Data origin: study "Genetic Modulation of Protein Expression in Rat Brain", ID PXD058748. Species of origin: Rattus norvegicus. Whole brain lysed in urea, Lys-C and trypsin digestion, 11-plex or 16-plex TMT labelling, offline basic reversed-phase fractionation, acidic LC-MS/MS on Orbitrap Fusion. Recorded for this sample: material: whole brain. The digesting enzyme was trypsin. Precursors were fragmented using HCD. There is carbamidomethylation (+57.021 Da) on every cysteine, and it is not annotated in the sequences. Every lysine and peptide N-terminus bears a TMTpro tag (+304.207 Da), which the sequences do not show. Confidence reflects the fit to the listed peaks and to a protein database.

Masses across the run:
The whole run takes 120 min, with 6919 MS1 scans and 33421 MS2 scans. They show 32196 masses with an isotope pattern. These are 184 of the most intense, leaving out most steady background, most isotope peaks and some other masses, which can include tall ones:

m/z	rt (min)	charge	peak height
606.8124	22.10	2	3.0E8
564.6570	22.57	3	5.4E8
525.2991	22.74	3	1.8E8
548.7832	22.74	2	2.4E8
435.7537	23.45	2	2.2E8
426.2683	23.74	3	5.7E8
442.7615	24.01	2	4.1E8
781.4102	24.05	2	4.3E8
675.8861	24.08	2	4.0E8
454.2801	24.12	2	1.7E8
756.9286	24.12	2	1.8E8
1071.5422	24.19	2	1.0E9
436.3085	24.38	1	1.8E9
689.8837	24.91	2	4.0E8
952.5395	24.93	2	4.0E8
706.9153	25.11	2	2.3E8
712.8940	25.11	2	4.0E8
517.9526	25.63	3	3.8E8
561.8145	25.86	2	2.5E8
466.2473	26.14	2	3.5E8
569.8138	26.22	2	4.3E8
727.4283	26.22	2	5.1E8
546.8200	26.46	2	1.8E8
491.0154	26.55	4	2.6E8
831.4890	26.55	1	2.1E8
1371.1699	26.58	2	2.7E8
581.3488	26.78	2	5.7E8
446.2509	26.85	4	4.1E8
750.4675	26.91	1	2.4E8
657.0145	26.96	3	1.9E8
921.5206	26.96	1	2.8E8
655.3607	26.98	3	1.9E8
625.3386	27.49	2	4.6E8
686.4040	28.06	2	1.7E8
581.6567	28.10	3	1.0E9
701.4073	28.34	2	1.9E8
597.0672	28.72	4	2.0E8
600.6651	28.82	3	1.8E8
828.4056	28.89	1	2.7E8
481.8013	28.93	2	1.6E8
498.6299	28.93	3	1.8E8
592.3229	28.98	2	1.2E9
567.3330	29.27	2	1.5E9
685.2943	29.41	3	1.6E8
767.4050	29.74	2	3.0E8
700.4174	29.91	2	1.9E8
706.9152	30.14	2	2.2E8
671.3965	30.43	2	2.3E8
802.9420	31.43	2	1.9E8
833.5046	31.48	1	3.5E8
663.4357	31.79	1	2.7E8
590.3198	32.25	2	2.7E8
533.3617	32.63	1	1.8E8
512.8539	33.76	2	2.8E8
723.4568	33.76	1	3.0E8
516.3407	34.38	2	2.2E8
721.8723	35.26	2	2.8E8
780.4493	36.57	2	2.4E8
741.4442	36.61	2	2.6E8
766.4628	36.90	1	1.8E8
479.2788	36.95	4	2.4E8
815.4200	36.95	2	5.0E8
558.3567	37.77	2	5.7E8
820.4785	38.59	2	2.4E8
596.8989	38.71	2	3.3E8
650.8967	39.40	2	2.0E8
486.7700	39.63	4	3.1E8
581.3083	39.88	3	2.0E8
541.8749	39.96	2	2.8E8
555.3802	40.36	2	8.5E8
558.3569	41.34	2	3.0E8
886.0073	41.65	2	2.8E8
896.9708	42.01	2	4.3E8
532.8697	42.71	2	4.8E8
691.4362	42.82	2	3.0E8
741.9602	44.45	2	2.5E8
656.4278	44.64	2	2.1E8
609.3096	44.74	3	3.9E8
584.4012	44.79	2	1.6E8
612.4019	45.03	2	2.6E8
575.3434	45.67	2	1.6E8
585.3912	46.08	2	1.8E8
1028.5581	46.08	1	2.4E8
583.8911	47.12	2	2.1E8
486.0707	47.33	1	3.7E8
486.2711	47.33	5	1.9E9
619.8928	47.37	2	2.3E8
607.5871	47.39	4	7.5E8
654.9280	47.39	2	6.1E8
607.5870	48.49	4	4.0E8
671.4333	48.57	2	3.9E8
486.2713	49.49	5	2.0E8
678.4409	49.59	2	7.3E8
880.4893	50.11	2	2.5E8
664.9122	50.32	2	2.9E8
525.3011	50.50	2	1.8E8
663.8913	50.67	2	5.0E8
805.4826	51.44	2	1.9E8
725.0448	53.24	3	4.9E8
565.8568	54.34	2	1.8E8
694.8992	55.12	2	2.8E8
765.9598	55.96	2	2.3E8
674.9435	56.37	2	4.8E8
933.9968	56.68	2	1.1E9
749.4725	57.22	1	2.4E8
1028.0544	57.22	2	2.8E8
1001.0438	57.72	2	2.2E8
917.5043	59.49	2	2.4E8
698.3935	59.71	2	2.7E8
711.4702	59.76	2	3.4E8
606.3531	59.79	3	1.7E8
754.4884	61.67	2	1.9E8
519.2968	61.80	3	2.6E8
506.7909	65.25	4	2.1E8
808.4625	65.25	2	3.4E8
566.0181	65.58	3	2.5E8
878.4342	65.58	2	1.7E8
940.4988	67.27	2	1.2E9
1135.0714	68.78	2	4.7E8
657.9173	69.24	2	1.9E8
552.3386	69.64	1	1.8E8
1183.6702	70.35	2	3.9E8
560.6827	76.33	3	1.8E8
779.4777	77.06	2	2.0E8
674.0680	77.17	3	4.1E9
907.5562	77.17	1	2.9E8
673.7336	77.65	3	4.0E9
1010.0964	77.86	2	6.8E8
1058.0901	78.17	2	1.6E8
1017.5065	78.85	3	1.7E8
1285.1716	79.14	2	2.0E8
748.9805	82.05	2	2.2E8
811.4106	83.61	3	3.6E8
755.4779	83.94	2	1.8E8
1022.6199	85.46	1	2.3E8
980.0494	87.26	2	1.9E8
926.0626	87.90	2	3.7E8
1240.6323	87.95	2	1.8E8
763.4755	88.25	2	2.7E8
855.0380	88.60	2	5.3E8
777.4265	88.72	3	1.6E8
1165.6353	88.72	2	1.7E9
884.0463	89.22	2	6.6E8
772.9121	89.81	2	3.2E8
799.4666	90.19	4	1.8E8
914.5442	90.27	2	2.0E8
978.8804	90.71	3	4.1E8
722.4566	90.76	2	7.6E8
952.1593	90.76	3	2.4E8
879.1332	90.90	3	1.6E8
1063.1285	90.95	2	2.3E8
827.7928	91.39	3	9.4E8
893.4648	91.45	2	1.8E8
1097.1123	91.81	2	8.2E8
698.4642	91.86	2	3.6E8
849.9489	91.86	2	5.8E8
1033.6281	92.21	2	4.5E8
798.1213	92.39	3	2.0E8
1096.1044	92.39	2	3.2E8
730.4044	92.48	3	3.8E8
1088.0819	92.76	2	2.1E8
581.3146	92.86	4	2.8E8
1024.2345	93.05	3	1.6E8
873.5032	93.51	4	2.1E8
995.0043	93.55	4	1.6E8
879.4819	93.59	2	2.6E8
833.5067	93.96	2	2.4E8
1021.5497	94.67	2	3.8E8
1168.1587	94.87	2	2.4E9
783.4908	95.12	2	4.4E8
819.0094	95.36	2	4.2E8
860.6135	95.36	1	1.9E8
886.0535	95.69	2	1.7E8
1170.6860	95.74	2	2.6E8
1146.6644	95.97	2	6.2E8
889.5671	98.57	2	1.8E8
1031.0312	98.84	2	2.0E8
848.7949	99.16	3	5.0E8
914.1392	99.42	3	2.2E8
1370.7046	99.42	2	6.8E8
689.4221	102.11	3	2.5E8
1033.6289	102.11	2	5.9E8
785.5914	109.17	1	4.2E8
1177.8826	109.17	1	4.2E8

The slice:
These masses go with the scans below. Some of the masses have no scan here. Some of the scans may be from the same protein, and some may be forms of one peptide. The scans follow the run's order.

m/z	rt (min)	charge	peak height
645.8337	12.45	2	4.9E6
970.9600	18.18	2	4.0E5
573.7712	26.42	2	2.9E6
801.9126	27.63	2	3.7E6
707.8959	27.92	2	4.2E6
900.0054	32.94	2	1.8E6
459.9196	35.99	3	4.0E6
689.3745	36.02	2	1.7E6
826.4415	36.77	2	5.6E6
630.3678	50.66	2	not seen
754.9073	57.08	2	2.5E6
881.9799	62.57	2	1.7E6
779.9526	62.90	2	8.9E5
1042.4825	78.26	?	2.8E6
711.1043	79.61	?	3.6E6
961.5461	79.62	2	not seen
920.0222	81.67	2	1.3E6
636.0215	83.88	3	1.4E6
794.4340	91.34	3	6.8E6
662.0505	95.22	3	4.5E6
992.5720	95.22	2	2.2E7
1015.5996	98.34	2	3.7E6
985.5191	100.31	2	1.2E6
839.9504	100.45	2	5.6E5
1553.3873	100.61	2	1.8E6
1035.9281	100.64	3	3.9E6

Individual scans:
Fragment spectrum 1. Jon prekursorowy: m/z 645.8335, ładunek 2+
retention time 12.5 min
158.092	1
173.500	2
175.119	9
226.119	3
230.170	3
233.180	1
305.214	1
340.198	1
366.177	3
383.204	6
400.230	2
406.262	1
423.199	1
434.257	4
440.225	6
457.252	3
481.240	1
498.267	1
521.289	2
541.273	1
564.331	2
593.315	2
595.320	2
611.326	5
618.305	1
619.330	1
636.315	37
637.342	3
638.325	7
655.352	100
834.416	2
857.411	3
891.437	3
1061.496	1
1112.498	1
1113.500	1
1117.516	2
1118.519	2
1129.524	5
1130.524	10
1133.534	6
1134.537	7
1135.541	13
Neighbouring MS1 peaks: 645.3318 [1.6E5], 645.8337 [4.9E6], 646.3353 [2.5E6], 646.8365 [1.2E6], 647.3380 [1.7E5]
Matched peaks:
- y1-NH3, 158.09
- y1, 175.12
- internal PQ, 226.12
- cleaved tag, 305.21
- y3-NH3, 383.20
- y3, 400.23
- a1, 406.26
- b1, 434.26
- y4-NH3, 440.23
- y4, 457.25
- internal PTGPQ, 481.24
- b2, 521.29
- y5-NH3, 541.27
- b3-H2O, 618.31
- b3, 636.32
- y6-H2O, 637.34
- y6-NH3, 638.33
- y6, 655.35
- b5, 834.42
- y8, 857.41
- b6, 891.44
Proposed peptide: ESDPTGPQR, probability 0.99

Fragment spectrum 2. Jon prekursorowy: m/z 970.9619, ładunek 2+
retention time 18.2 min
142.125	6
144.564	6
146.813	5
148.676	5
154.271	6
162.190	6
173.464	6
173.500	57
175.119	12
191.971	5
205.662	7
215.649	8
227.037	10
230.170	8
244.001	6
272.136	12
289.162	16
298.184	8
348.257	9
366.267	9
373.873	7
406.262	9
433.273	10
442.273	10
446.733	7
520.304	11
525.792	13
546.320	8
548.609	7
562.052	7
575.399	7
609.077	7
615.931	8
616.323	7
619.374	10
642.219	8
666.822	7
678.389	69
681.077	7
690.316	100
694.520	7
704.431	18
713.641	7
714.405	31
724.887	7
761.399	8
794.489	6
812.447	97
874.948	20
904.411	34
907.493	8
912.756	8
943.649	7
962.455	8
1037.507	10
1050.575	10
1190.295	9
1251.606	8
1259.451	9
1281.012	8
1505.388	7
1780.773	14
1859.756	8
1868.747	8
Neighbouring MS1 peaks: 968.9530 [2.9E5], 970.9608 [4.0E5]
Matched peaks:
- y1, 175.12
- y2-NH3, 272.14
- y2, 289.16
- a1, 348.26
- b2, 433.27
- b3, 520.30
- b4, 619.37
- y6, 690.32
- y8, 904.41
- parent-NH3 2+, 962.46
- b8, 1037.51
- b10, 1251.61
Proposed peptide: AGSVSSEDVDGSQENR, probability 0.80; else none of these, probability 0.20

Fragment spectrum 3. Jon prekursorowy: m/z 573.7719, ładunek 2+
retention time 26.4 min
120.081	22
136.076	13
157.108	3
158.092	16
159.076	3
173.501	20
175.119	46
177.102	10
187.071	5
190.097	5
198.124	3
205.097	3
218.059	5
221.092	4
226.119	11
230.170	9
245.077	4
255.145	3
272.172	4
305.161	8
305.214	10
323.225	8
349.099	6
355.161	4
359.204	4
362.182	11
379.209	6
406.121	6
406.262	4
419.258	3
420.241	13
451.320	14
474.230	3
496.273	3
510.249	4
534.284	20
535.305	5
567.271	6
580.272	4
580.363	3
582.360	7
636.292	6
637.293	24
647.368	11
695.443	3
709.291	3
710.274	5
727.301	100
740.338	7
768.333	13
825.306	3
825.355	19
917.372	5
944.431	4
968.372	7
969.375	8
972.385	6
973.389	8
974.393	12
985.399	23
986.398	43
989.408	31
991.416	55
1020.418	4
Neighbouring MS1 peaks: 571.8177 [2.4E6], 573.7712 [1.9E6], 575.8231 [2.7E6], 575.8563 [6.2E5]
Matched peaks:
- imm F, 120.08
- y1-H2O, 157.11
- y1-NH3, 158.09
- y1, 175.12
- y2-NH3, 305.16
- cleaved tag, 305.21
- internal CGM, 349.10
- y3-NH3, 362.18
- y3, 379.21
- internal CGMG, 406.12
- b1, 420.24
- y4, 510.25
- y5, 567.27
- b2, 580.27
- b3, 637.29
- y6-NH3, 710.27
- y6, 727.30
- a4, 740.34
- b4, 768.33
- b5, 825.36
Proposed peptide: DCGMGFR, probability 0.99

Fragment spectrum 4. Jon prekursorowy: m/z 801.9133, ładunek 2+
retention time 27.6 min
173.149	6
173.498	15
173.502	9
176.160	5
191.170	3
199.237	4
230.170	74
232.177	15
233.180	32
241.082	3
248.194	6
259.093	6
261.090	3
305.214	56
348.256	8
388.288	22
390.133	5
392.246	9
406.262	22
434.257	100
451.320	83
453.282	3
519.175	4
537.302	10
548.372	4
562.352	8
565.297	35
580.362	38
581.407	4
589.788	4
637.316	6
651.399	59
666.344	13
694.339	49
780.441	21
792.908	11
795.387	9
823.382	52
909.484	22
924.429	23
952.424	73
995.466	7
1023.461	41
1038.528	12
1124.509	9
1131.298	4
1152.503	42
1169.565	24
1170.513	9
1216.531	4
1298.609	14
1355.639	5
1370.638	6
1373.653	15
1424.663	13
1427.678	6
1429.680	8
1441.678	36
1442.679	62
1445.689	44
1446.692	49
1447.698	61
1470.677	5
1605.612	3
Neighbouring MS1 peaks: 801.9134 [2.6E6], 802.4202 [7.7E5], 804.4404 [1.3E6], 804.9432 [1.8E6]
Matched peaks:
- internal EE-H2O, 241.08
- internal EE, 259.09
- internal ME, 261.09
- cleaved tag, 305.21
- internal MEE, 390.13
- a1, 406.26
- b1, 434.26
- y1, 451.32
- internal MEEE, 519.18
- a2, 537.30
- y2-H2O, 562.35
- b2, 565.30
- y2, 580.36
- y3, 651.40
- a3, 666.34
- b3, 694.34
- y4, 780.44
- parent-H2O 2+, 792.91
- a4, 795.39
- b4, 823.38
- y5, 909.48
- a5, 924.43
- b5, 952.42
- a6, 995.47
- b6, 1023.46
- y6, 1038.53
- a7, 1124.51
- b7, 1152.50
- y7, 1169.57
Proposed peptide: EMEEEAEK, probability 0.99

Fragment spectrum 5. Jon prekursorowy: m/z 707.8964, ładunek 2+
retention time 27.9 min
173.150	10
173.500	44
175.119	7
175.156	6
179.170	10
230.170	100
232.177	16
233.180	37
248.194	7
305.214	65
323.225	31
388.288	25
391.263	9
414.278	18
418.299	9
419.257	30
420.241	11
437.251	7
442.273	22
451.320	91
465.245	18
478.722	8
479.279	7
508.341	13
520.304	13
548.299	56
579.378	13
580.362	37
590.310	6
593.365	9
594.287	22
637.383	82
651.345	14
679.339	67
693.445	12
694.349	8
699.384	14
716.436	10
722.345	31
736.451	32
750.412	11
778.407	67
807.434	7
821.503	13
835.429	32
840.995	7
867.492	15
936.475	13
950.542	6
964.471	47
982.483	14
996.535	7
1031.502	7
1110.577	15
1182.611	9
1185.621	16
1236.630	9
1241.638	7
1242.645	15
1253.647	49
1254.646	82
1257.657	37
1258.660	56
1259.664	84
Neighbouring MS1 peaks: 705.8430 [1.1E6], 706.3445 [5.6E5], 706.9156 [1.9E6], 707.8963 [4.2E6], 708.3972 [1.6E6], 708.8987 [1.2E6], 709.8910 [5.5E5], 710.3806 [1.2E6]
Matched peaks:
- cleaved tag, 305.21
- a1, 391.26
- b1, 419.26
- y1, 451.32
- a2, 520.30
- b2, 548.30
- y2, 580.36
- y3, 637.38
- a3, 651.35
- b3, 679.34
- parent-NH3 2+, 699.38
- y4, 736.45
- a4, 750.41
- b4, 778.41
- a5, 807.43
- b5, 835.43
- y5, 867.49
- a6, 936.48
- b6, 964.47
- y6, 996.54
Proposed peptide: NEMVGEK, probability 0.99

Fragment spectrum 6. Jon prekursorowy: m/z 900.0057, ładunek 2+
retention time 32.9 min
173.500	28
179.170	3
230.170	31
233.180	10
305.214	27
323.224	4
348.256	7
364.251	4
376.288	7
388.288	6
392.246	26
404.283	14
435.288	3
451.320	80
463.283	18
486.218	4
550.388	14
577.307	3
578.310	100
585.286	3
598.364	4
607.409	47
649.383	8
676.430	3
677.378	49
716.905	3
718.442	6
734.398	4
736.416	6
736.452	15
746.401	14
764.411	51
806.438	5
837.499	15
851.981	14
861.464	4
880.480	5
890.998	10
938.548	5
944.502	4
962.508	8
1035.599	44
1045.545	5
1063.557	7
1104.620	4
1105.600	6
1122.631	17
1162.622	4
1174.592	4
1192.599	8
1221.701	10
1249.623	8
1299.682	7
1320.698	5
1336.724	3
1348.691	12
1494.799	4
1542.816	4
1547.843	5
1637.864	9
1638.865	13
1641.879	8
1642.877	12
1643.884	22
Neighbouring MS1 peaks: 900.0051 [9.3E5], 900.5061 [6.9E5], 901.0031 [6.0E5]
Matched peaks:
- cleaved tag, 305.21
- a1, 364.25
- b1, 392.25
- a2, 435.29
- y1, 451.32
- b2, 463.28
- internal PTTEG, 486.22
- y2, 550.39
- b3, 578.31
- internal PTTEGV, 585.29
- y3, 607.41
- a4, 649.38
- b4, 677.38
- y4-H2O, 718.44
- a5, 736.42
- y4, 736.45
- b5-H2O, 746.40
- b5, 764.41
- y5, 837.50
- b6, 861.46
- parent-H2O 2+, 891.00
- y6, 938.55
- b7-H2O, 944.50
- b7, 962.51
- y7, 1035.60
- b8-H2O, 1045.55
- b8, 1063.56
- y8-H2O, 1104.62
- y8-NH3, 1105.60
- y8, 1122.63
- b9-H2O, 1174.59
- b9, 1192.60
- y9, 1221.70
- b10, 1249.62
- a11, 1320.70
- y10, 1336.72
- b11, 1348.69
Proposed peptide: SADVSPTTEGVK, probability 0.99

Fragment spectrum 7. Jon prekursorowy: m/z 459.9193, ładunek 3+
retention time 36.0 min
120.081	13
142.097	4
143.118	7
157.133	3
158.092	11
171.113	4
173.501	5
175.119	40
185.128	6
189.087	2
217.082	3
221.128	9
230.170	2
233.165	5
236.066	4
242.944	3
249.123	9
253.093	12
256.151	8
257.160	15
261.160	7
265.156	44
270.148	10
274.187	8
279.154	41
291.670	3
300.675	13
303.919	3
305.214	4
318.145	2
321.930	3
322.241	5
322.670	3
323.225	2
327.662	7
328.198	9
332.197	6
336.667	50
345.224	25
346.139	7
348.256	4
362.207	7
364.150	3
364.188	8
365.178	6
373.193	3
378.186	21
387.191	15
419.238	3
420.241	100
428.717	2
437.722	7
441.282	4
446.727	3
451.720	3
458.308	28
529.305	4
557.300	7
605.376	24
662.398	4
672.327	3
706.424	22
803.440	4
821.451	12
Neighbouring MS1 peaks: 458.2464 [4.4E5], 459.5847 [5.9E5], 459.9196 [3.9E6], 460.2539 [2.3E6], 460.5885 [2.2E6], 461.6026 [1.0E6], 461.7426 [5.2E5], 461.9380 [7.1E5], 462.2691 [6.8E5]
Matched peaks:
- imm F, 120.08
- internal AV-CO, 143.12
- internal LA-CO, 157.13
- y1-NH3, 158.09
- internal AV, 171.11
- y1, 175.12
- internal LA, 185.13
- internal DT-CO, 189.09
- internal DT, 217.08
- internal TF-CO, 221.13
- internal FL-CO, 233.17
- internal TF, 249.12
- internal HD, 253.09
- y2-NH3, 257.16
- internal FL, 261.16
- b2-H2O 2+, 270.15
- y2, 274.19
- b2 2+, 279.15
- cleaved tag, 305.21
- b3-H2O 2+, 327.66
- y3-NH3, 328.20
- internal FLA, 332.20
- b3 2+, 336.67
- y3, 345.22
- internal DTF-H2O, 346.14
- internal TFL, 362.21
- internal DTF, 364.15
- b4-H2O 2+, 378.19
- b4 2+, 387.19
- b1, 420.24
- y4-NH3, 441.28
- b5-H2O 2+, 451.72
- y4, 458.31
- a2, 529.31
- b2, 557.30
- y5, 605.38
- b3, 672.33
- y6, 706.42
- y7-H2O, 803.44
- y7, 821.45
Proposed peptide: DHDTFLAVR, probability 0.99

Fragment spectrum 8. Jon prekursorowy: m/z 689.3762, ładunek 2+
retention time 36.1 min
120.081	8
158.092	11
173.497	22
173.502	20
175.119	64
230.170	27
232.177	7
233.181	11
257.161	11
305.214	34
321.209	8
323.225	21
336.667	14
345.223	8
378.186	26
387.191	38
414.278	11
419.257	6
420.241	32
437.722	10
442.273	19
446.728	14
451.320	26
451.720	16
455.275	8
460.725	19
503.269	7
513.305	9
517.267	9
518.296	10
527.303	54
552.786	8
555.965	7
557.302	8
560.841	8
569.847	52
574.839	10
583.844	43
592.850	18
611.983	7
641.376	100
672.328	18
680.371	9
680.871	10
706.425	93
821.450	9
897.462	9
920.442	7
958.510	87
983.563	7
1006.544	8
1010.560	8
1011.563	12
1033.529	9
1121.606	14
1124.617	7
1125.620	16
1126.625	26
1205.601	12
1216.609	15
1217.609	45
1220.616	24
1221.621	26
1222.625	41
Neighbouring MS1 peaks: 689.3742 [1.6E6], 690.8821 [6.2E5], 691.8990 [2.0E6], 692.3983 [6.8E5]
The same neutral mass as scan 7, at another charge and at about the same time. The peaks in common include that scan's b1, b2, b3, b4 2+, y1, y3, y6 and y7.
Matched peaks:
- imm F, 120.08
- y1-NH3, 158.09
- y1, 175.12
- y2-NH3, 257.16
- cleaved tag, 305.21
- y3, 345.22
- b4-H2O 2+, 378.19
- b4 2+, 387.19
- b1, 420.24
- b5-H2O 2+, 451.72
- b5 2+, 460.73
- b6 2+, 517.27
- b7 2+, 552.79
- b2, 557.30
- b3, 672.33
- parent-H2O 2+, 680.37
- parent-H2O 2+ isotope, 680.87
- y6, 706.43
- y7, 821.45
- b5, 920.44
- y8, 958.51
- b6, 1033.53
Proposed peptide: DHDTFLAVR, probability 0.99

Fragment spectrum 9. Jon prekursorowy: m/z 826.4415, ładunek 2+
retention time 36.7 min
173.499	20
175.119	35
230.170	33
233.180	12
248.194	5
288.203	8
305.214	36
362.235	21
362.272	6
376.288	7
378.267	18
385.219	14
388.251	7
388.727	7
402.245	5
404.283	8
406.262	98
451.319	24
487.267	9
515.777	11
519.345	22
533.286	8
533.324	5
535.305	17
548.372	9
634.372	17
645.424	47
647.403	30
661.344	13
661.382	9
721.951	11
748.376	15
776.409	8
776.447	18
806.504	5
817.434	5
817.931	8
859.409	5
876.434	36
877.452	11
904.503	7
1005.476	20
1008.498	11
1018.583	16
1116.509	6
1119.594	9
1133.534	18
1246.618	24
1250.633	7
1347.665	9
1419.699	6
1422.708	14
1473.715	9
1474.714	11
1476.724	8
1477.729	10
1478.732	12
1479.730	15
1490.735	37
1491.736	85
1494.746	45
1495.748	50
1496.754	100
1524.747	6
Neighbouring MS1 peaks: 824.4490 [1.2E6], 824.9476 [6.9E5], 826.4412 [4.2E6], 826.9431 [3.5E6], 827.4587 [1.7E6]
Matched peaks:
- y1, 175.12
- y2, 288.20
- cleaved tag, 305.21
- a1, 378.27
- y3-NH3, 385.22
- y3, 402.25
- b1, 406.26
- b2, 519.35
- y4, 533.29
- b3, 647.40
- y6, 661.34
- y7, 748.38
- b4, 776.45
- parent-H2O 2+, 817.43
- parent-NH3 2+, 817.93
- y8-NH3, 859.41
- y8, 876.43
- b5, 904.50
- y9, 1005.48
- y10-NH3, 1116.51
- b8, 1119.59
- y10, 1133.53
- y11, 1246.62
- b9, 1250.63
Proposed peptide: TLQEQSGAMNIR, probability 0.99

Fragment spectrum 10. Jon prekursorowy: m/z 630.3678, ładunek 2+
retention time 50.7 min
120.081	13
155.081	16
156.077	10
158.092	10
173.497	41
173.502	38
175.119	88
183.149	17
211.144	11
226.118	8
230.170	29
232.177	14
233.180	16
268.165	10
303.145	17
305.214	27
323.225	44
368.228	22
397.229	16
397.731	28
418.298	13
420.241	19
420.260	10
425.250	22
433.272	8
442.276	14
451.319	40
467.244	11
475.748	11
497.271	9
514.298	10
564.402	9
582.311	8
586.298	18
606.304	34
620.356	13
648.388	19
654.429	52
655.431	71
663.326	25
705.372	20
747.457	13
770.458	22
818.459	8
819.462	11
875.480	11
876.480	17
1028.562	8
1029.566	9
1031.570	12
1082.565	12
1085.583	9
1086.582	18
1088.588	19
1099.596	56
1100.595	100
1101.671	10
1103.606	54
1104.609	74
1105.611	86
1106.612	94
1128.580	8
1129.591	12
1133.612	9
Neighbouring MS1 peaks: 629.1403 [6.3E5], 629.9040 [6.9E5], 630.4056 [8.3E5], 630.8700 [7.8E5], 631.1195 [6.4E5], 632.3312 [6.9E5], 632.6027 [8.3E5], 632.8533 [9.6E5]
Matched peaks:
- y1-NH3, 158.09
- y1, 175.12
- cleaved tag, 305.21
- y3-NH3, 368.23
- y4-NH3, 425.25
- y4, 442.28
- b3, 606.30
- y6, 654.43
- b4, 705.37
- b5, 818.46
- b6, 875.48
Proposed peptide: GEDVLGPLR, probability 0.99

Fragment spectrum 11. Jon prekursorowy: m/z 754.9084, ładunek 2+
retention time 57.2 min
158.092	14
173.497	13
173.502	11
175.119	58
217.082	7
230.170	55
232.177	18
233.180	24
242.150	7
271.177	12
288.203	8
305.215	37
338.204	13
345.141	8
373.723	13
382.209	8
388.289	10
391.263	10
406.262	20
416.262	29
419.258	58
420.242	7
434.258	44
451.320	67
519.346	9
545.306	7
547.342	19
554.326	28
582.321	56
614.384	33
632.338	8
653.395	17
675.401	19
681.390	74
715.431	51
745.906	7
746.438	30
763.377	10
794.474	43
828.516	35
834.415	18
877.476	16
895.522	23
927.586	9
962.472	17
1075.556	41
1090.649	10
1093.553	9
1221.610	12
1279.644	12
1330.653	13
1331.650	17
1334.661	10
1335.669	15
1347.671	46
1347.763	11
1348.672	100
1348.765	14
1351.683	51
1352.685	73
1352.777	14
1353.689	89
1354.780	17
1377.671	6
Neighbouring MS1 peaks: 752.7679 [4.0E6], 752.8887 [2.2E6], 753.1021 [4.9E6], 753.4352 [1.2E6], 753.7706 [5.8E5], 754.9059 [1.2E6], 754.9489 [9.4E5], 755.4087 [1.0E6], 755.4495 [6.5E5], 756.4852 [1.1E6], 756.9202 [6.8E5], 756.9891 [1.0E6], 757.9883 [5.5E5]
Matched peaks:
- y1-NH3, 158.09
- y1, 175.12
- y2-NH3, 271.18
- y2, 288.20
- cleaved tag, 305.22
- internal SEQ, 345.14
- a1, 406.26
- y3, 416.26
- b1, 434.26
- a2, 519.35
- y4, 545.31
- b2, 547.34
- y5, 632.34
- b3, 675.40
- parent-H2O 2+, 745.91
- b4, 746.44
- y6, 763.38
- y7, 834.42
- b5, 877.48
- y8, 962.47
- y9, 1075.56
- b7, 1093.55
- b8, 1221.61
Proposed peptide: ELQAMSEQLR, probability 0.99

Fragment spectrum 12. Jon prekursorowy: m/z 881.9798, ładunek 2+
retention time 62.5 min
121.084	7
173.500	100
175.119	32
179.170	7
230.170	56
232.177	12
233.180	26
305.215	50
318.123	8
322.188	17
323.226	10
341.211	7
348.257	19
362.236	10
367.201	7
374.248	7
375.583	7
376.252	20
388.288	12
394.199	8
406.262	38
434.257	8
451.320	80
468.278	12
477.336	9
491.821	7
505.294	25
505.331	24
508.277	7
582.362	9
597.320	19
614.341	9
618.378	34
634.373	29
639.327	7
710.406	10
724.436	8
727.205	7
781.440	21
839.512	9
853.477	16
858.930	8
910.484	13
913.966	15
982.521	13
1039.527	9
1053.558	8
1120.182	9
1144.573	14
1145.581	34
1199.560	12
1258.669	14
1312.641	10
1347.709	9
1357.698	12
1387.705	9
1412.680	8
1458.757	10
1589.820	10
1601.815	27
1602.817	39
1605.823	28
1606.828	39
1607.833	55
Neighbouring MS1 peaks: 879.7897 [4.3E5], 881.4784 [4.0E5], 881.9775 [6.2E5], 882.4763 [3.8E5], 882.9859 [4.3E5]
Matched peaks:
- cleaved tag, 305.22
- b1, 406.26
- y1, 451.32
- a2, 477.34
- b2, 505.33
- b3, 634.37
- y3, 724.44
- b4, 781.44
- y4, 853.48
- b5, 910.48
- y5, 982.52
- b6, 1039.53
- b7, 1199.56
- b8, 1312.64
- y8, 1357.70
Proposed peptide: TVEFEECIK, probability 0.99

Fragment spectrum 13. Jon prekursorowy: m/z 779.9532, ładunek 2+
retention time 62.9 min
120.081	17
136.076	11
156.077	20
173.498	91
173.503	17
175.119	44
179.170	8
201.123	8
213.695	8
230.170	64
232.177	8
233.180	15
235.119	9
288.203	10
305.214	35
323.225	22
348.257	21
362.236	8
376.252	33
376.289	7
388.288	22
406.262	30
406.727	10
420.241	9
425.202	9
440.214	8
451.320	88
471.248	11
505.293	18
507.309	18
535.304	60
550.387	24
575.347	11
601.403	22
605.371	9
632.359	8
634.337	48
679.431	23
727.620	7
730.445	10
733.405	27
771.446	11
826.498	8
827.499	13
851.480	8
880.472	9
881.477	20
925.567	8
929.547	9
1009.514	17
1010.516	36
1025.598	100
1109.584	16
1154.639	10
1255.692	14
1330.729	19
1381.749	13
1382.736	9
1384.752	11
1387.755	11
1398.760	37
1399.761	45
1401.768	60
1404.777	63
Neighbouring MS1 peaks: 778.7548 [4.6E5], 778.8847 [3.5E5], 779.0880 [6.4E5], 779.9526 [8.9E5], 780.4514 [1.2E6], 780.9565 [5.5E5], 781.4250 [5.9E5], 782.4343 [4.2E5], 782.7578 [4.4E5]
Matched peaks:
- imm F, 120.08
- cleaved tag, 305.21
- a1, 348.26
- b1, 376.25
- y1, 451.32
- b2, 505.29
- y2, 550.39
- b3, 634.34
- y3, 679.43
- b4, 733.41
- parent-NH3 2+, 771.45
- y4, 826.50
- b5, 880.47
- y5, 925.57
- b6, 1009.51
Proposed peptide: AEEVFEVK, probability 0.99

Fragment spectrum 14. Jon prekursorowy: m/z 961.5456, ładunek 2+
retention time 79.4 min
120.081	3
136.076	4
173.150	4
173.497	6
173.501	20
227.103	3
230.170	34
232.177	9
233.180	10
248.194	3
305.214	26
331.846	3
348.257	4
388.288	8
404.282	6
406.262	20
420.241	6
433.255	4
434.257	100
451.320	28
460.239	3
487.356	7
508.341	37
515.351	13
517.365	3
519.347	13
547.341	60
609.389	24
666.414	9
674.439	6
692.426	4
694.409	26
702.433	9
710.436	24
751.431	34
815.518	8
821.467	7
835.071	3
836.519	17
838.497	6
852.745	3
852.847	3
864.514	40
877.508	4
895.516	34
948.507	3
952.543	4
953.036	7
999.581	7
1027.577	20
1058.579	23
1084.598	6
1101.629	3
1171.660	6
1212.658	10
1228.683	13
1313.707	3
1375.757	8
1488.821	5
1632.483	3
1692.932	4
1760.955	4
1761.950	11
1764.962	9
Matched peaks:
- imm F, 120.08
- imm Y, 136.08
- cleaved tag, 305.21
- a1, 406.26
- b1, 434.26
- y1, 451.32
- y2, 508.34
- a2, 519.35
- b2, 547.34
- y3, 609.39
- a3, 666.41
- y4-H2O, 692.43
- b3, 694.41
- y4, 710.44
- b4, 751.43
- y5-NH3, 821.47
- a5, 836.52
- y5, 838.50
- b5, 864.51
- y6-H2O, 877.51
- y6, 895.52
- parent-H2O 2+, 952.54
- parent-NH3 2+, 953.04
- a6, 999.58
- b6, 1027.58
- y7, 1058.58
- b7, 1084.60
- y8, 1171.66
- b8, 1212.66
- y9, 1228.68
- b9, 1313.71
- y10, 1375.76
Proposed peptide: EIFGLYGQTTGK, probability 0.99

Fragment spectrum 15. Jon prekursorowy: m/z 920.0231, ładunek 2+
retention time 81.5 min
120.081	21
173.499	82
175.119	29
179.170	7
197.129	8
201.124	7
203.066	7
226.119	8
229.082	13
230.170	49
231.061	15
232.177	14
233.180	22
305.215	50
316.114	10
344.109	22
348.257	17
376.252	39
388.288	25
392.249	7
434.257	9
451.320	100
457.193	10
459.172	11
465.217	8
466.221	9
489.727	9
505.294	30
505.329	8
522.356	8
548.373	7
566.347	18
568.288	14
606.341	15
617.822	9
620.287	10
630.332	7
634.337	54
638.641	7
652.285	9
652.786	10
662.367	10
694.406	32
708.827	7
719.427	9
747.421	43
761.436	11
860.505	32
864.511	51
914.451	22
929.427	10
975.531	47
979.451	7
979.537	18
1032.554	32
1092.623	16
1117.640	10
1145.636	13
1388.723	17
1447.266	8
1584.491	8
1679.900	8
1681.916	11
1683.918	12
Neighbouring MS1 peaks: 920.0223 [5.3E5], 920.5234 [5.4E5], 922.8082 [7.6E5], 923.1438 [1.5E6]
Matched peaks:
- cleaved tag, 305.22
- a1, 348.26
- b1, 376.25
- y1, 451.32
- b2, 505.29
- y2, 566.35
- a3, 606.34
- b3, 634.34
- y3, 694.41
- a4, 719.43
- b4, 747.42
- b5, 860.51
- y5, 864.51
- b6, 975.53
- y6, 979.54
- b7, 1032.55
- y7, 1092.62
- a8, 1117.64
- b8, 1145.64
- b10, 1388.72
Proposed peptide: AEELLDGIQDK, probability 0.99

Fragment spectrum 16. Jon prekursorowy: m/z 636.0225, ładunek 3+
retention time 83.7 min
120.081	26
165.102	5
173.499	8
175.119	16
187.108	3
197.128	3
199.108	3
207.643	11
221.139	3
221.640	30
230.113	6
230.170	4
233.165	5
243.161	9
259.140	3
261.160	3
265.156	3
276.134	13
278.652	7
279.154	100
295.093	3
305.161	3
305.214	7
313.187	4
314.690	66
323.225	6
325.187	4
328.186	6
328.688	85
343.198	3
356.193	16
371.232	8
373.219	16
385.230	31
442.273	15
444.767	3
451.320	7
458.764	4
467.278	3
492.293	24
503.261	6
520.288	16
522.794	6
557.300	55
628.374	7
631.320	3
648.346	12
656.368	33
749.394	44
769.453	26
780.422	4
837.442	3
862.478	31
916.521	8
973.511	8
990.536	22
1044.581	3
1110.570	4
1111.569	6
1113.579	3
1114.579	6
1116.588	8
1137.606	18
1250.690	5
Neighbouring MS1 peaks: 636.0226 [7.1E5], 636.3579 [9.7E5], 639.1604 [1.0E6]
Matched peaks:
- imm F, 120.08
- y1, 175.12
- internal PT, 199.11
- b1 2+, 221.64
- internal TQ, 230.11
- internal LF-CO, 233.17
- y2-NH3, 259.14
- internal LF, 261.16
- internal FQ, 276.13
- b2 2+, 279.15
- cleaved tag, 305.21
- internal QIT-H2O, 325.19
- internal DVL, 328.19
- b3 2+, 328.69
- internal QIT, 343.20
- y3-NH3, 356.19
- y3, 373.22
- b4 2+, 385.23
- b1, 442.27
- b5 2+, 458.76
- y4-NH3, 503.26
- y4, 520.29
- b6 2+, 522.79
- b2, 557.30
- a3, 628.37
- y5-NH3, 631.32
- y5, 648.35
- b3, 656.37
- y6, 749.39
- b4, 769.45
- y7, 862.48
- b5, 916.52
- y8-NH3, 973.51
- y8, 990.54
- b6, 1044.58
- y9, 1137.61
- y10, 1250.69
Proposed peptide: HDVLFQITQFPTR, probability 0.99

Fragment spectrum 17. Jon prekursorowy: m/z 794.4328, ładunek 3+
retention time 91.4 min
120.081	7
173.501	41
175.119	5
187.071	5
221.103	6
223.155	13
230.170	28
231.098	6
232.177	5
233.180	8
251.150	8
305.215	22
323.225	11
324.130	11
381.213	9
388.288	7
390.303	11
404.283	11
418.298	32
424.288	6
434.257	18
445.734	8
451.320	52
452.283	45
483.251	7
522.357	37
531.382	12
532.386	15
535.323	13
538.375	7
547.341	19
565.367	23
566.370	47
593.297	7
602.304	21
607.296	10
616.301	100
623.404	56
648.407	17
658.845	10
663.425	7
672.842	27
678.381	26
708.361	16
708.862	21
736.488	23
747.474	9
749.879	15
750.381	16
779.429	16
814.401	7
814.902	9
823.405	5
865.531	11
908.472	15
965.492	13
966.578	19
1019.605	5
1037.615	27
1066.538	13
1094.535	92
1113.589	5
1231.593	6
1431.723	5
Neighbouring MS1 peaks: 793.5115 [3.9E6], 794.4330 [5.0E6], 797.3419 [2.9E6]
Matched peaks:
- internal EG, 187.07
- internal HI-CO, 223.16
- internal TE, 231.10
- internal HI, 251.15
- cleaved tag, 305.22
- internal GEH, 324.13
- b1, 434.26
- y1, 451.32
- y2, 522.36
- b2, 547.34
- b8-H2O 2+, 607.30
- b8 2+, 616.30
- y3, 623.40
- b9 2+, 672.84
- b3, 678.38
- b10 2+, 708.36
- b10 2+ isotope, 708.86
- y4, 736.49
- b11-H2O 2+, 749.88
- b11-H2O 2+ isotope, 750.38
- b4, 779.43
- b12-H2O 2+, 814.40
- b12-H2O 2+ isotope, 814.90
- b12 2+, 823.41
- y5, 865.53
- b5, 908.47
- b6, 965.49
- y6, 966.58
- y7-H2O, 1019.61
- y7, 1037.62
- a7, 1066.54
- b7, 1094.54
- b8, 1231.59
Proposed peptide: ELMTEGEHIATEITAK, probability 0.99

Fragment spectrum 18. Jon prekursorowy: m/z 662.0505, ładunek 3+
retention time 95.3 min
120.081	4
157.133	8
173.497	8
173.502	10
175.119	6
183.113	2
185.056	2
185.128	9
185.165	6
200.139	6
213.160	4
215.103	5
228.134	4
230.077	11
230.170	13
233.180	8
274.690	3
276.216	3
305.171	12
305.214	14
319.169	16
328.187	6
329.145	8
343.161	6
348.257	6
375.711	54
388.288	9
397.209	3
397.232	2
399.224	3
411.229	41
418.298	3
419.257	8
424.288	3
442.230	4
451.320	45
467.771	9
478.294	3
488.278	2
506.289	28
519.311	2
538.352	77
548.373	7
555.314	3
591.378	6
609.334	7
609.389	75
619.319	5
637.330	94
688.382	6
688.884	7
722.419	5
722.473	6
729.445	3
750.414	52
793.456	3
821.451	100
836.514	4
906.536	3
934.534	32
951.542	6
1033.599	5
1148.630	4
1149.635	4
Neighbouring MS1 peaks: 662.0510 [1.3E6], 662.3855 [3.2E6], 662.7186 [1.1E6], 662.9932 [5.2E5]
Matched peaks:
- internal IA-CO, 157.13
- internal IA, 185.13
- internal LV-CO, 185.17
- internal NL-CO, 200.14
- internal LV, 213.16
- internal VD, 215.10
- internal NL, 228.13
- internal DN, 230.08
- cleaved tag, 305.21
- internal LVD, 328.19
- internal VDN, 329.15
- internal DNL, 343.16
- internal ALVD, 399.22
- b1, 419.26
- internal LVDN, 442.23
- y1, 451.32
- a2, 478.29
- b2-H2O, 488.28
- b2, 506.29
- y2, 538.35
- y3-H2O, 591.38
- a3, 609.33
- y3, 609.39
- b3-H2O, 619.32
- b3, 637.33
- a4, 722.42
- y4, 722.47
- b4, 750.41
- a5, 793.46
- b5, 821.45
- y5, 836.51
- a6, 906.54
- b6, 934.53
- y6, 951.54
- b7, 1033.60
- b8, 1148.63
- b8 isotope, 1149.64
Proposed peptide: NSMIALVDNLASK, probability 0.99

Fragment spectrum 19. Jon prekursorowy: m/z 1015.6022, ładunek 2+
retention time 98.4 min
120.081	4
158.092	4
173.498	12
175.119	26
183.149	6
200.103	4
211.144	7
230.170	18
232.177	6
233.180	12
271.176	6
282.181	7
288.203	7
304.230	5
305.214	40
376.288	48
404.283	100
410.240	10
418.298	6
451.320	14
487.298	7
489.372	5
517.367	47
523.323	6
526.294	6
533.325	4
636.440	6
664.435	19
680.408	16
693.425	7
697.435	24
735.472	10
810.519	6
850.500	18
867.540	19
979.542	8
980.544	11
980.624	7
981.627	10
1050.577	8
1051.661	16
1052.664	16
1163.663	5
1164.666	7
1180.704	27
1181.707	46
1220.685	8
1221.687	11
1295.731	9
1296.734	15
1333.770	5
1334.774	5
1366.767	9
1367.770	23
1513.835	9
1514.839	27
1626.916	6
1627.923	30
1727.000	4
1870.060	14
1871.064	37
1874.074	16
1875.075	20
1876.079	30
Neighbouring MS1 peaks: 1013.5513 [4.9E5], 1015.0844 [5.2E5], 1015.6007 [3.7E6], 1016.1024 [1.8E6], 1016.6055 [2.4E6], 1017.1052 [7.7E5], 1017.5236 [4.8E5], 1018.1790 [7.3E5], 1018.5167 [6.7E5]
Matched peaks:
- imm F, 120.08
- y1-NH3, 158.09
- y1, 175.12
- internal LP-CO, 183.15
- internal AQ, 200.10
- internal LP, 211.14
- y2-NH3, 271.18
- internal PLA, 282.18
- y2, 288.20
- cleaved tag, 305.21
- a1, 376.29
- b1, 404.28
- internal PLAQ, 410.24
- y4, 487.30
- a2, 489.37
- b2, 517.37
- internal PLAQL, 523.32
- a3, 636.44
- b3, 664.44
- y6-NH3, 680.41
- y6, 697.44
- b4, 735.47
- y7, 810.52
- b5, 850.50
- y8, 867.54
- b6, 979.54
- y9, 980.62
- b7, 1050.58
- y10, 1051.66
- y10 isotope, 1052.66
- b8, 1163.66
- b8 isotope, 1164.67
- y11, 1180.70
- b9, 1220.69
- b9 isotope, 1221.69
- y12, 1295.73
- b10, 1333.77
- b10 isotope, 1334.77
- y13, 1366.77
- y14, 1513.84
- y15, 1626.92
Proposed peptide: VLFADEALGLPLAQLR, probability 0.99

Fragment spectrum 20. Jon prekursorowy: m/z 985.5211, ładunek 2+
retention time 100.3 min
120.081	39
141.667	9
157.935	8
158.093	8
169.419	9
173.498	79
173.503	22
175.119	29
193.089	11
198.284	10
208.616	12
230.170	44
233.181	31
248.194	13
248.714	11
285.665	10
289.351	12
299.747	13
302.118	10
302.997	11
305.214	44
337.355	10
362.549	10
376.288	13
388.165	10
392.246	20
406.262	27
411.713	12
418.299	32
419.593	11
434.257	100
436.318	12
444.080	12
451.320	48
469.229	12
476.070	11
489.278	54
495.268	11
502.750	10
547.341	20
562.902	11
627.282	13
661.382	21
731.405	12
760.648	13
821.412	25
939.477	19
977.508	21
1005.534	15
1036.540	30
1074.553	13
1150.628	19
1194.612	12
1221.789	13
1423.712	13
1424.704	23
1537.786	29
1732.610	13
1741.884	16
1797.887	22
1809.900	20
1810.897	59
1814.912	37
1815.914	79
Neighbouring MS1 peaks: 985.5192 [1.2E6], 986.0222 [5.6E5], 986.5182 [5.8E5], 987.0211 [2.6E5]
Matched peaks:
- imm F, 120.08
- y1-NH3, 158.09
- y1, 175.12
- cleaved tag, 305.21
- internal INC, 388.17
- a1, 406.26
- b1, 434.26
- y4, 489.28
- b2, 547.34
- b3, 661.38
- y6, 731.41
- b4, 821.41
- b6, 1005.53
- y9, 1036.54
- b7-H2O, 1074.55
- y12, 1423.71
- y12 isotope, 1424.70
Proposed peptide: EINCLASFLENLSR, probability 0.99

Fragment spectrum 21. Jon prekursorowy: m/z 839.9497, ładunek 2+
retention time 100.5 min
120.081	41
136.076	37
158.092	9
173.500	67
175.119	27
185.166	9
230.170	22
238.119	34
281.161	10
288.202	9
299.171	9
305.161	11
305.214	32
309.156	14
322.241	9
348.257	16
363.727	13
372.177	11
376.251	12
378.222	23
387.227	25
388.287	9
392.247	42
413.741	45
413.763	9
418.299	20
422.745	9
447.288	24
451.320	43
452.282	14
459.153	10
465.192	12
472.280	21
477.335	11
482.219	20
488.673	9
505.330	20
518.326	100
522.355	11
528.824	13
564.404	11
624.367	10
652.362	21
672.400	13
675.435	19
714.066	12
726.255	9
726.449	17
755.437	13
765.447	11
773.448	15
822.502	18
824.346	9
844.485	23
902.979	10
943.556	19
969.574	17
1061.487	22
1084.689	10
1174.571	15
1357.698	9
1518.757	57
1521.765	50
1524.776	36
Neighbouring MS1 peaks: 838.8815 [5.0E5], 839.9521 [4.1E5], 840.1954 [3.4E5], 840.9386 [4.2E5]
Matched peaks:
- imm F, 120.08
- y1-NH3, 158.09
- y1, 175.12
- y2-NH3, 305.16
- cleaved tag, 305.21
- b1, 392.25
- y3-NH3, 465.19
- a2, 477.34
- y3, 482.22
- b2, 505.33
- b4, 675.44
- b5, 822.50
- b6, 969.57
- y8, 1061.49
- y9, 1174.57
Proposed peptide: SIIGFFVECFR, probability 0.99

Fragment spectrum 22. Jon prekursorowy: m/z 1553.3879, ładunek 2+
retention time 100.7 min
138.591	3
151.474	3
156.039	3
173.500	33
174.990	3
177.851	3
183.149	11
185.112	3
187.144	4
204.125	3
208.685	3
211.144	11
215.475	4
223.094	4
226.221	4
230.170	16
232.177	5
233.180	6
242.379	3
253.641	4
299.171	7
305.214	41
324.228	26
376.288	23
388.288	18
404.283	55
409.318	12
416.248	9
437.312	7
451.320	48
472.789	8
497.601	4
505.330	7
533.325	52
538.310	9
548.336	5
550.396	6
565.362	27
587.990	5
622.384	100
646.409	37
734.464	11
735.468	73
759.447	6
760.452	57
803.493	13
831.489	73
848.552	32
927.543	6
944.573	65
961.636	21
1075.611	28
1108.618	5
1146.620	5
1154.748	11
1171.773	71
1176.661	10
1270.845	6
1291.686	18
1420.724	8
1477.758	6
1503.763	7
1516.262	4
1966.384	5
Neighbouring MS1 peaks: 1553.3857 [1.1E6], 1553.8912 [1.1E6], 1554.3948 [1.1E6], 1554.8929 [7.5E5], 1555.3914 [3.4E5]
Matched peaks:
- internal PI-CO, 183.15
- internal PI, 211.14
- internal LNA, 299.17
- cleaved tag, 305.21
- internal PIL, 324.23
- a1, 376.29
- b1, 404.28
- internal PILI, 437.31
- y1, 451.32
- a2, 505.33
- b2, 533.33
- y2-NH3, 548.34
- internal PILIL, 550.40
- y2, 565.36
- y3, 622.38
- b3, 646.41
- y4, 735.47
- b4, 760.45
- a5, 803.49
- b5, 831.49
- y5, 848.55
- b6-NH3, 927.54
- b6, 944.57
- y6, 961.64
- b7, 1075.61
- y8-NH3, 1154.75
- y8, 1171.77
- b8, 1176.66
- y9, 1270.85
- b9, 1291.69
- b10, 1420.72
- b11-H2O, 1503.76
Proposed peptide: VELNALMTDETISNVPILILGNK, probability 0.99

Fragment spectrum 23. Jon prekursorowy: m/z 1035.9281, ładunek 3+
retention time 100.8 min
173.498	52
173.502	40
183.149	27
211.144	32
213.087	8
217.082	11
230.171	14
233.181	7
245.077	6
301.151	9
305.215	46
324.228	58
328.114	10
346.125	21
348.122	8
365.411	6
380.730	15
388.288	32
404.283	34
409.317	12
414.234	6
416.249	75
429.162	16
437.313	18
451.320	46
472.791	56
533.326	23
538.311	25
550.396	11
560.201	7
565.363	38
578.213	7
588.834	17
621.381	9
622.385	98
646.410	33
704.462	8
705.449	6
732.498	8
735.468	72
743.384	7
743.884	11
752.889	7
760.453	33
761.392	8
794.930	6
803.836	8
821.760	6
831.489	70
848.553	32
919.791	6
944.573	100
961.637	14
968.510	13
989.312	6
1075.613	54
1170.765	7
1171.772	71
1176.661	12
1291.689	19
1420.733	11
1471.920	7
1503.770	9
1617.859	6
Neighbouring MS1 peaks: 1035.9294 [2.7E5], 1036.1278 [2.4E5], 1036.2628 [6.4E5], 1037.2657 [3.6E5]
The same neutral mass as scan 22, in a different charge state and at about the same time. The peaks in common include scan 22's b10, y1, y2, y3, y4, y5, y6 and y8.
Matched peaks:
- internal PI-CO, 183.15
- internal PI, 211.14
- internal TD, 217.08
- internal DE, 245.08
- internal SNV, 301.15
- cleaved tag, 305.22
- internal PIL, 324.23
- internal TDE-H2O, 328.11
- internal TDE, 346.13
- internal MTD, 348.12
- b1, 404.28
- internal ISNV, 414.23
- internal PILI, 437.31
- y1, 451.32
- b2, 533.33
- internal PILIL, 550.40
- y2, 565.36
- y3, 622.39
- b3, 646.41
- y4, 735.47
- b4, 760.45
- b5, 831.49
- y5, 848.55
- b6, 944.57
- y6, 961.64
- b7, 1075.61
- y8, 1171.77
- b8, 1176.66
- b9, 1291.69
- b10, 1420.73
- y11, 1471.92
- b11-H2O, 1503.77
Proposed peptide: VELNALMTDETISNVPILILGNK, probability 0.99

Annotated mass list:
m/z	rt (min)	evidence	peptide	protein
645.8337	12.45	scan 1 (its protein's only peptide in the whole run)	ESDPTGPQR	Ttbk1 (rests on one peptide)
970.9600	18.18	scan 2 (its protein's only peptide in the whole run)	AGSVSSEDVDGSQENR (uncertain)	Bod1l1, if the peptide is right (rests on one peptide)
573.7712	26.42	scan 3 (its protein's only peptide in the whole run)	DCGMGFR	Mdk (rests on one peptide)
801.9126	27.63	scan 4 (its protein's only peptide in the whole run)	EMEEEAEK	Pabpn1 (rests on one peptide)
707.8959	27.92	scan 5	NEMVGEK	Hars1
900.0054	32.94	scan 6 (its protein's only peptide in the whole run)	SADVSPTTEGVK	Trim2 (rests on one peptide)
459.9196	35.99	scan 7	DHDTFLAVR	Lman2
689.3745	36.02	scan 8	DHDTFLAVR	Lman2
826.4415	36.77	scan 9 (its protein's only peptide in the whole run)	TLQEQSGAMNIR	Vps52 (rests on one peptide)
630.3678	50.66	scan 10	GEDVLGPLR	Mars1
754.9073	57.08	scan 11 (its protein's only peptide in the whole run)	ELQAMSEQLR	Ranbp9 (rests on one peptide)
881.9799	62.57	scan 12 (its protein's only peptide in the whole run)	TVEFEECIK	Acap3 (rests on one peptide)
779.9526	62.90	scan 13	AEEVFEVK	Neurl4
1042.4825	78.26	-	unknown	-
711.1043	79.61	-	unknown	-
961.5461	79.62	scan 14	EIFGLYGQTTGK	Sar1a
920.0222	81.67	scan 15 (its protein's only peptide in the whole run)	AEELLDGIQDK	Npl (rests on one peptide)
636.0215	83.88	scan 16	HDVLFQITQFPTR	Cspg4
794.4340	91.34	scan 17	ELMTEGEHIATEITAK	Arhgap5
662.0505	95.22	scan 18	NSMIALVDNLASK	Myo1d
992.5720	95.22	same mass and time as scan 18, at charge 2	NSMIALVDNLASK	Myo1d
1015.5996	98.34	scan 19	VLFADEALGLPLAQLR	Ppp1r3f
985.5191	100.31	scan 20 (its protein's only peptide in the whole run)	EINCLASFLENLSR	Tax1bp1 (rests on one peptide)
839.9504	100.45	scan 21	SIIGFFVECFR	Dpp6
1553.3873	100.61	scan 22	VELNALMTDETISNVPILILGNK	Sar1a
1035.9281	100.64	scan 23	VELNALMTDETISNVPILILGNK	Sar1a

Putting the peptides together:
- Scans 14, 22 and 23: 2 peptides of small monomeric GTPase (Sar1a, A0A8I5ZTV6). These scans cover residues 113-135 and 149-160 of its 198 residues.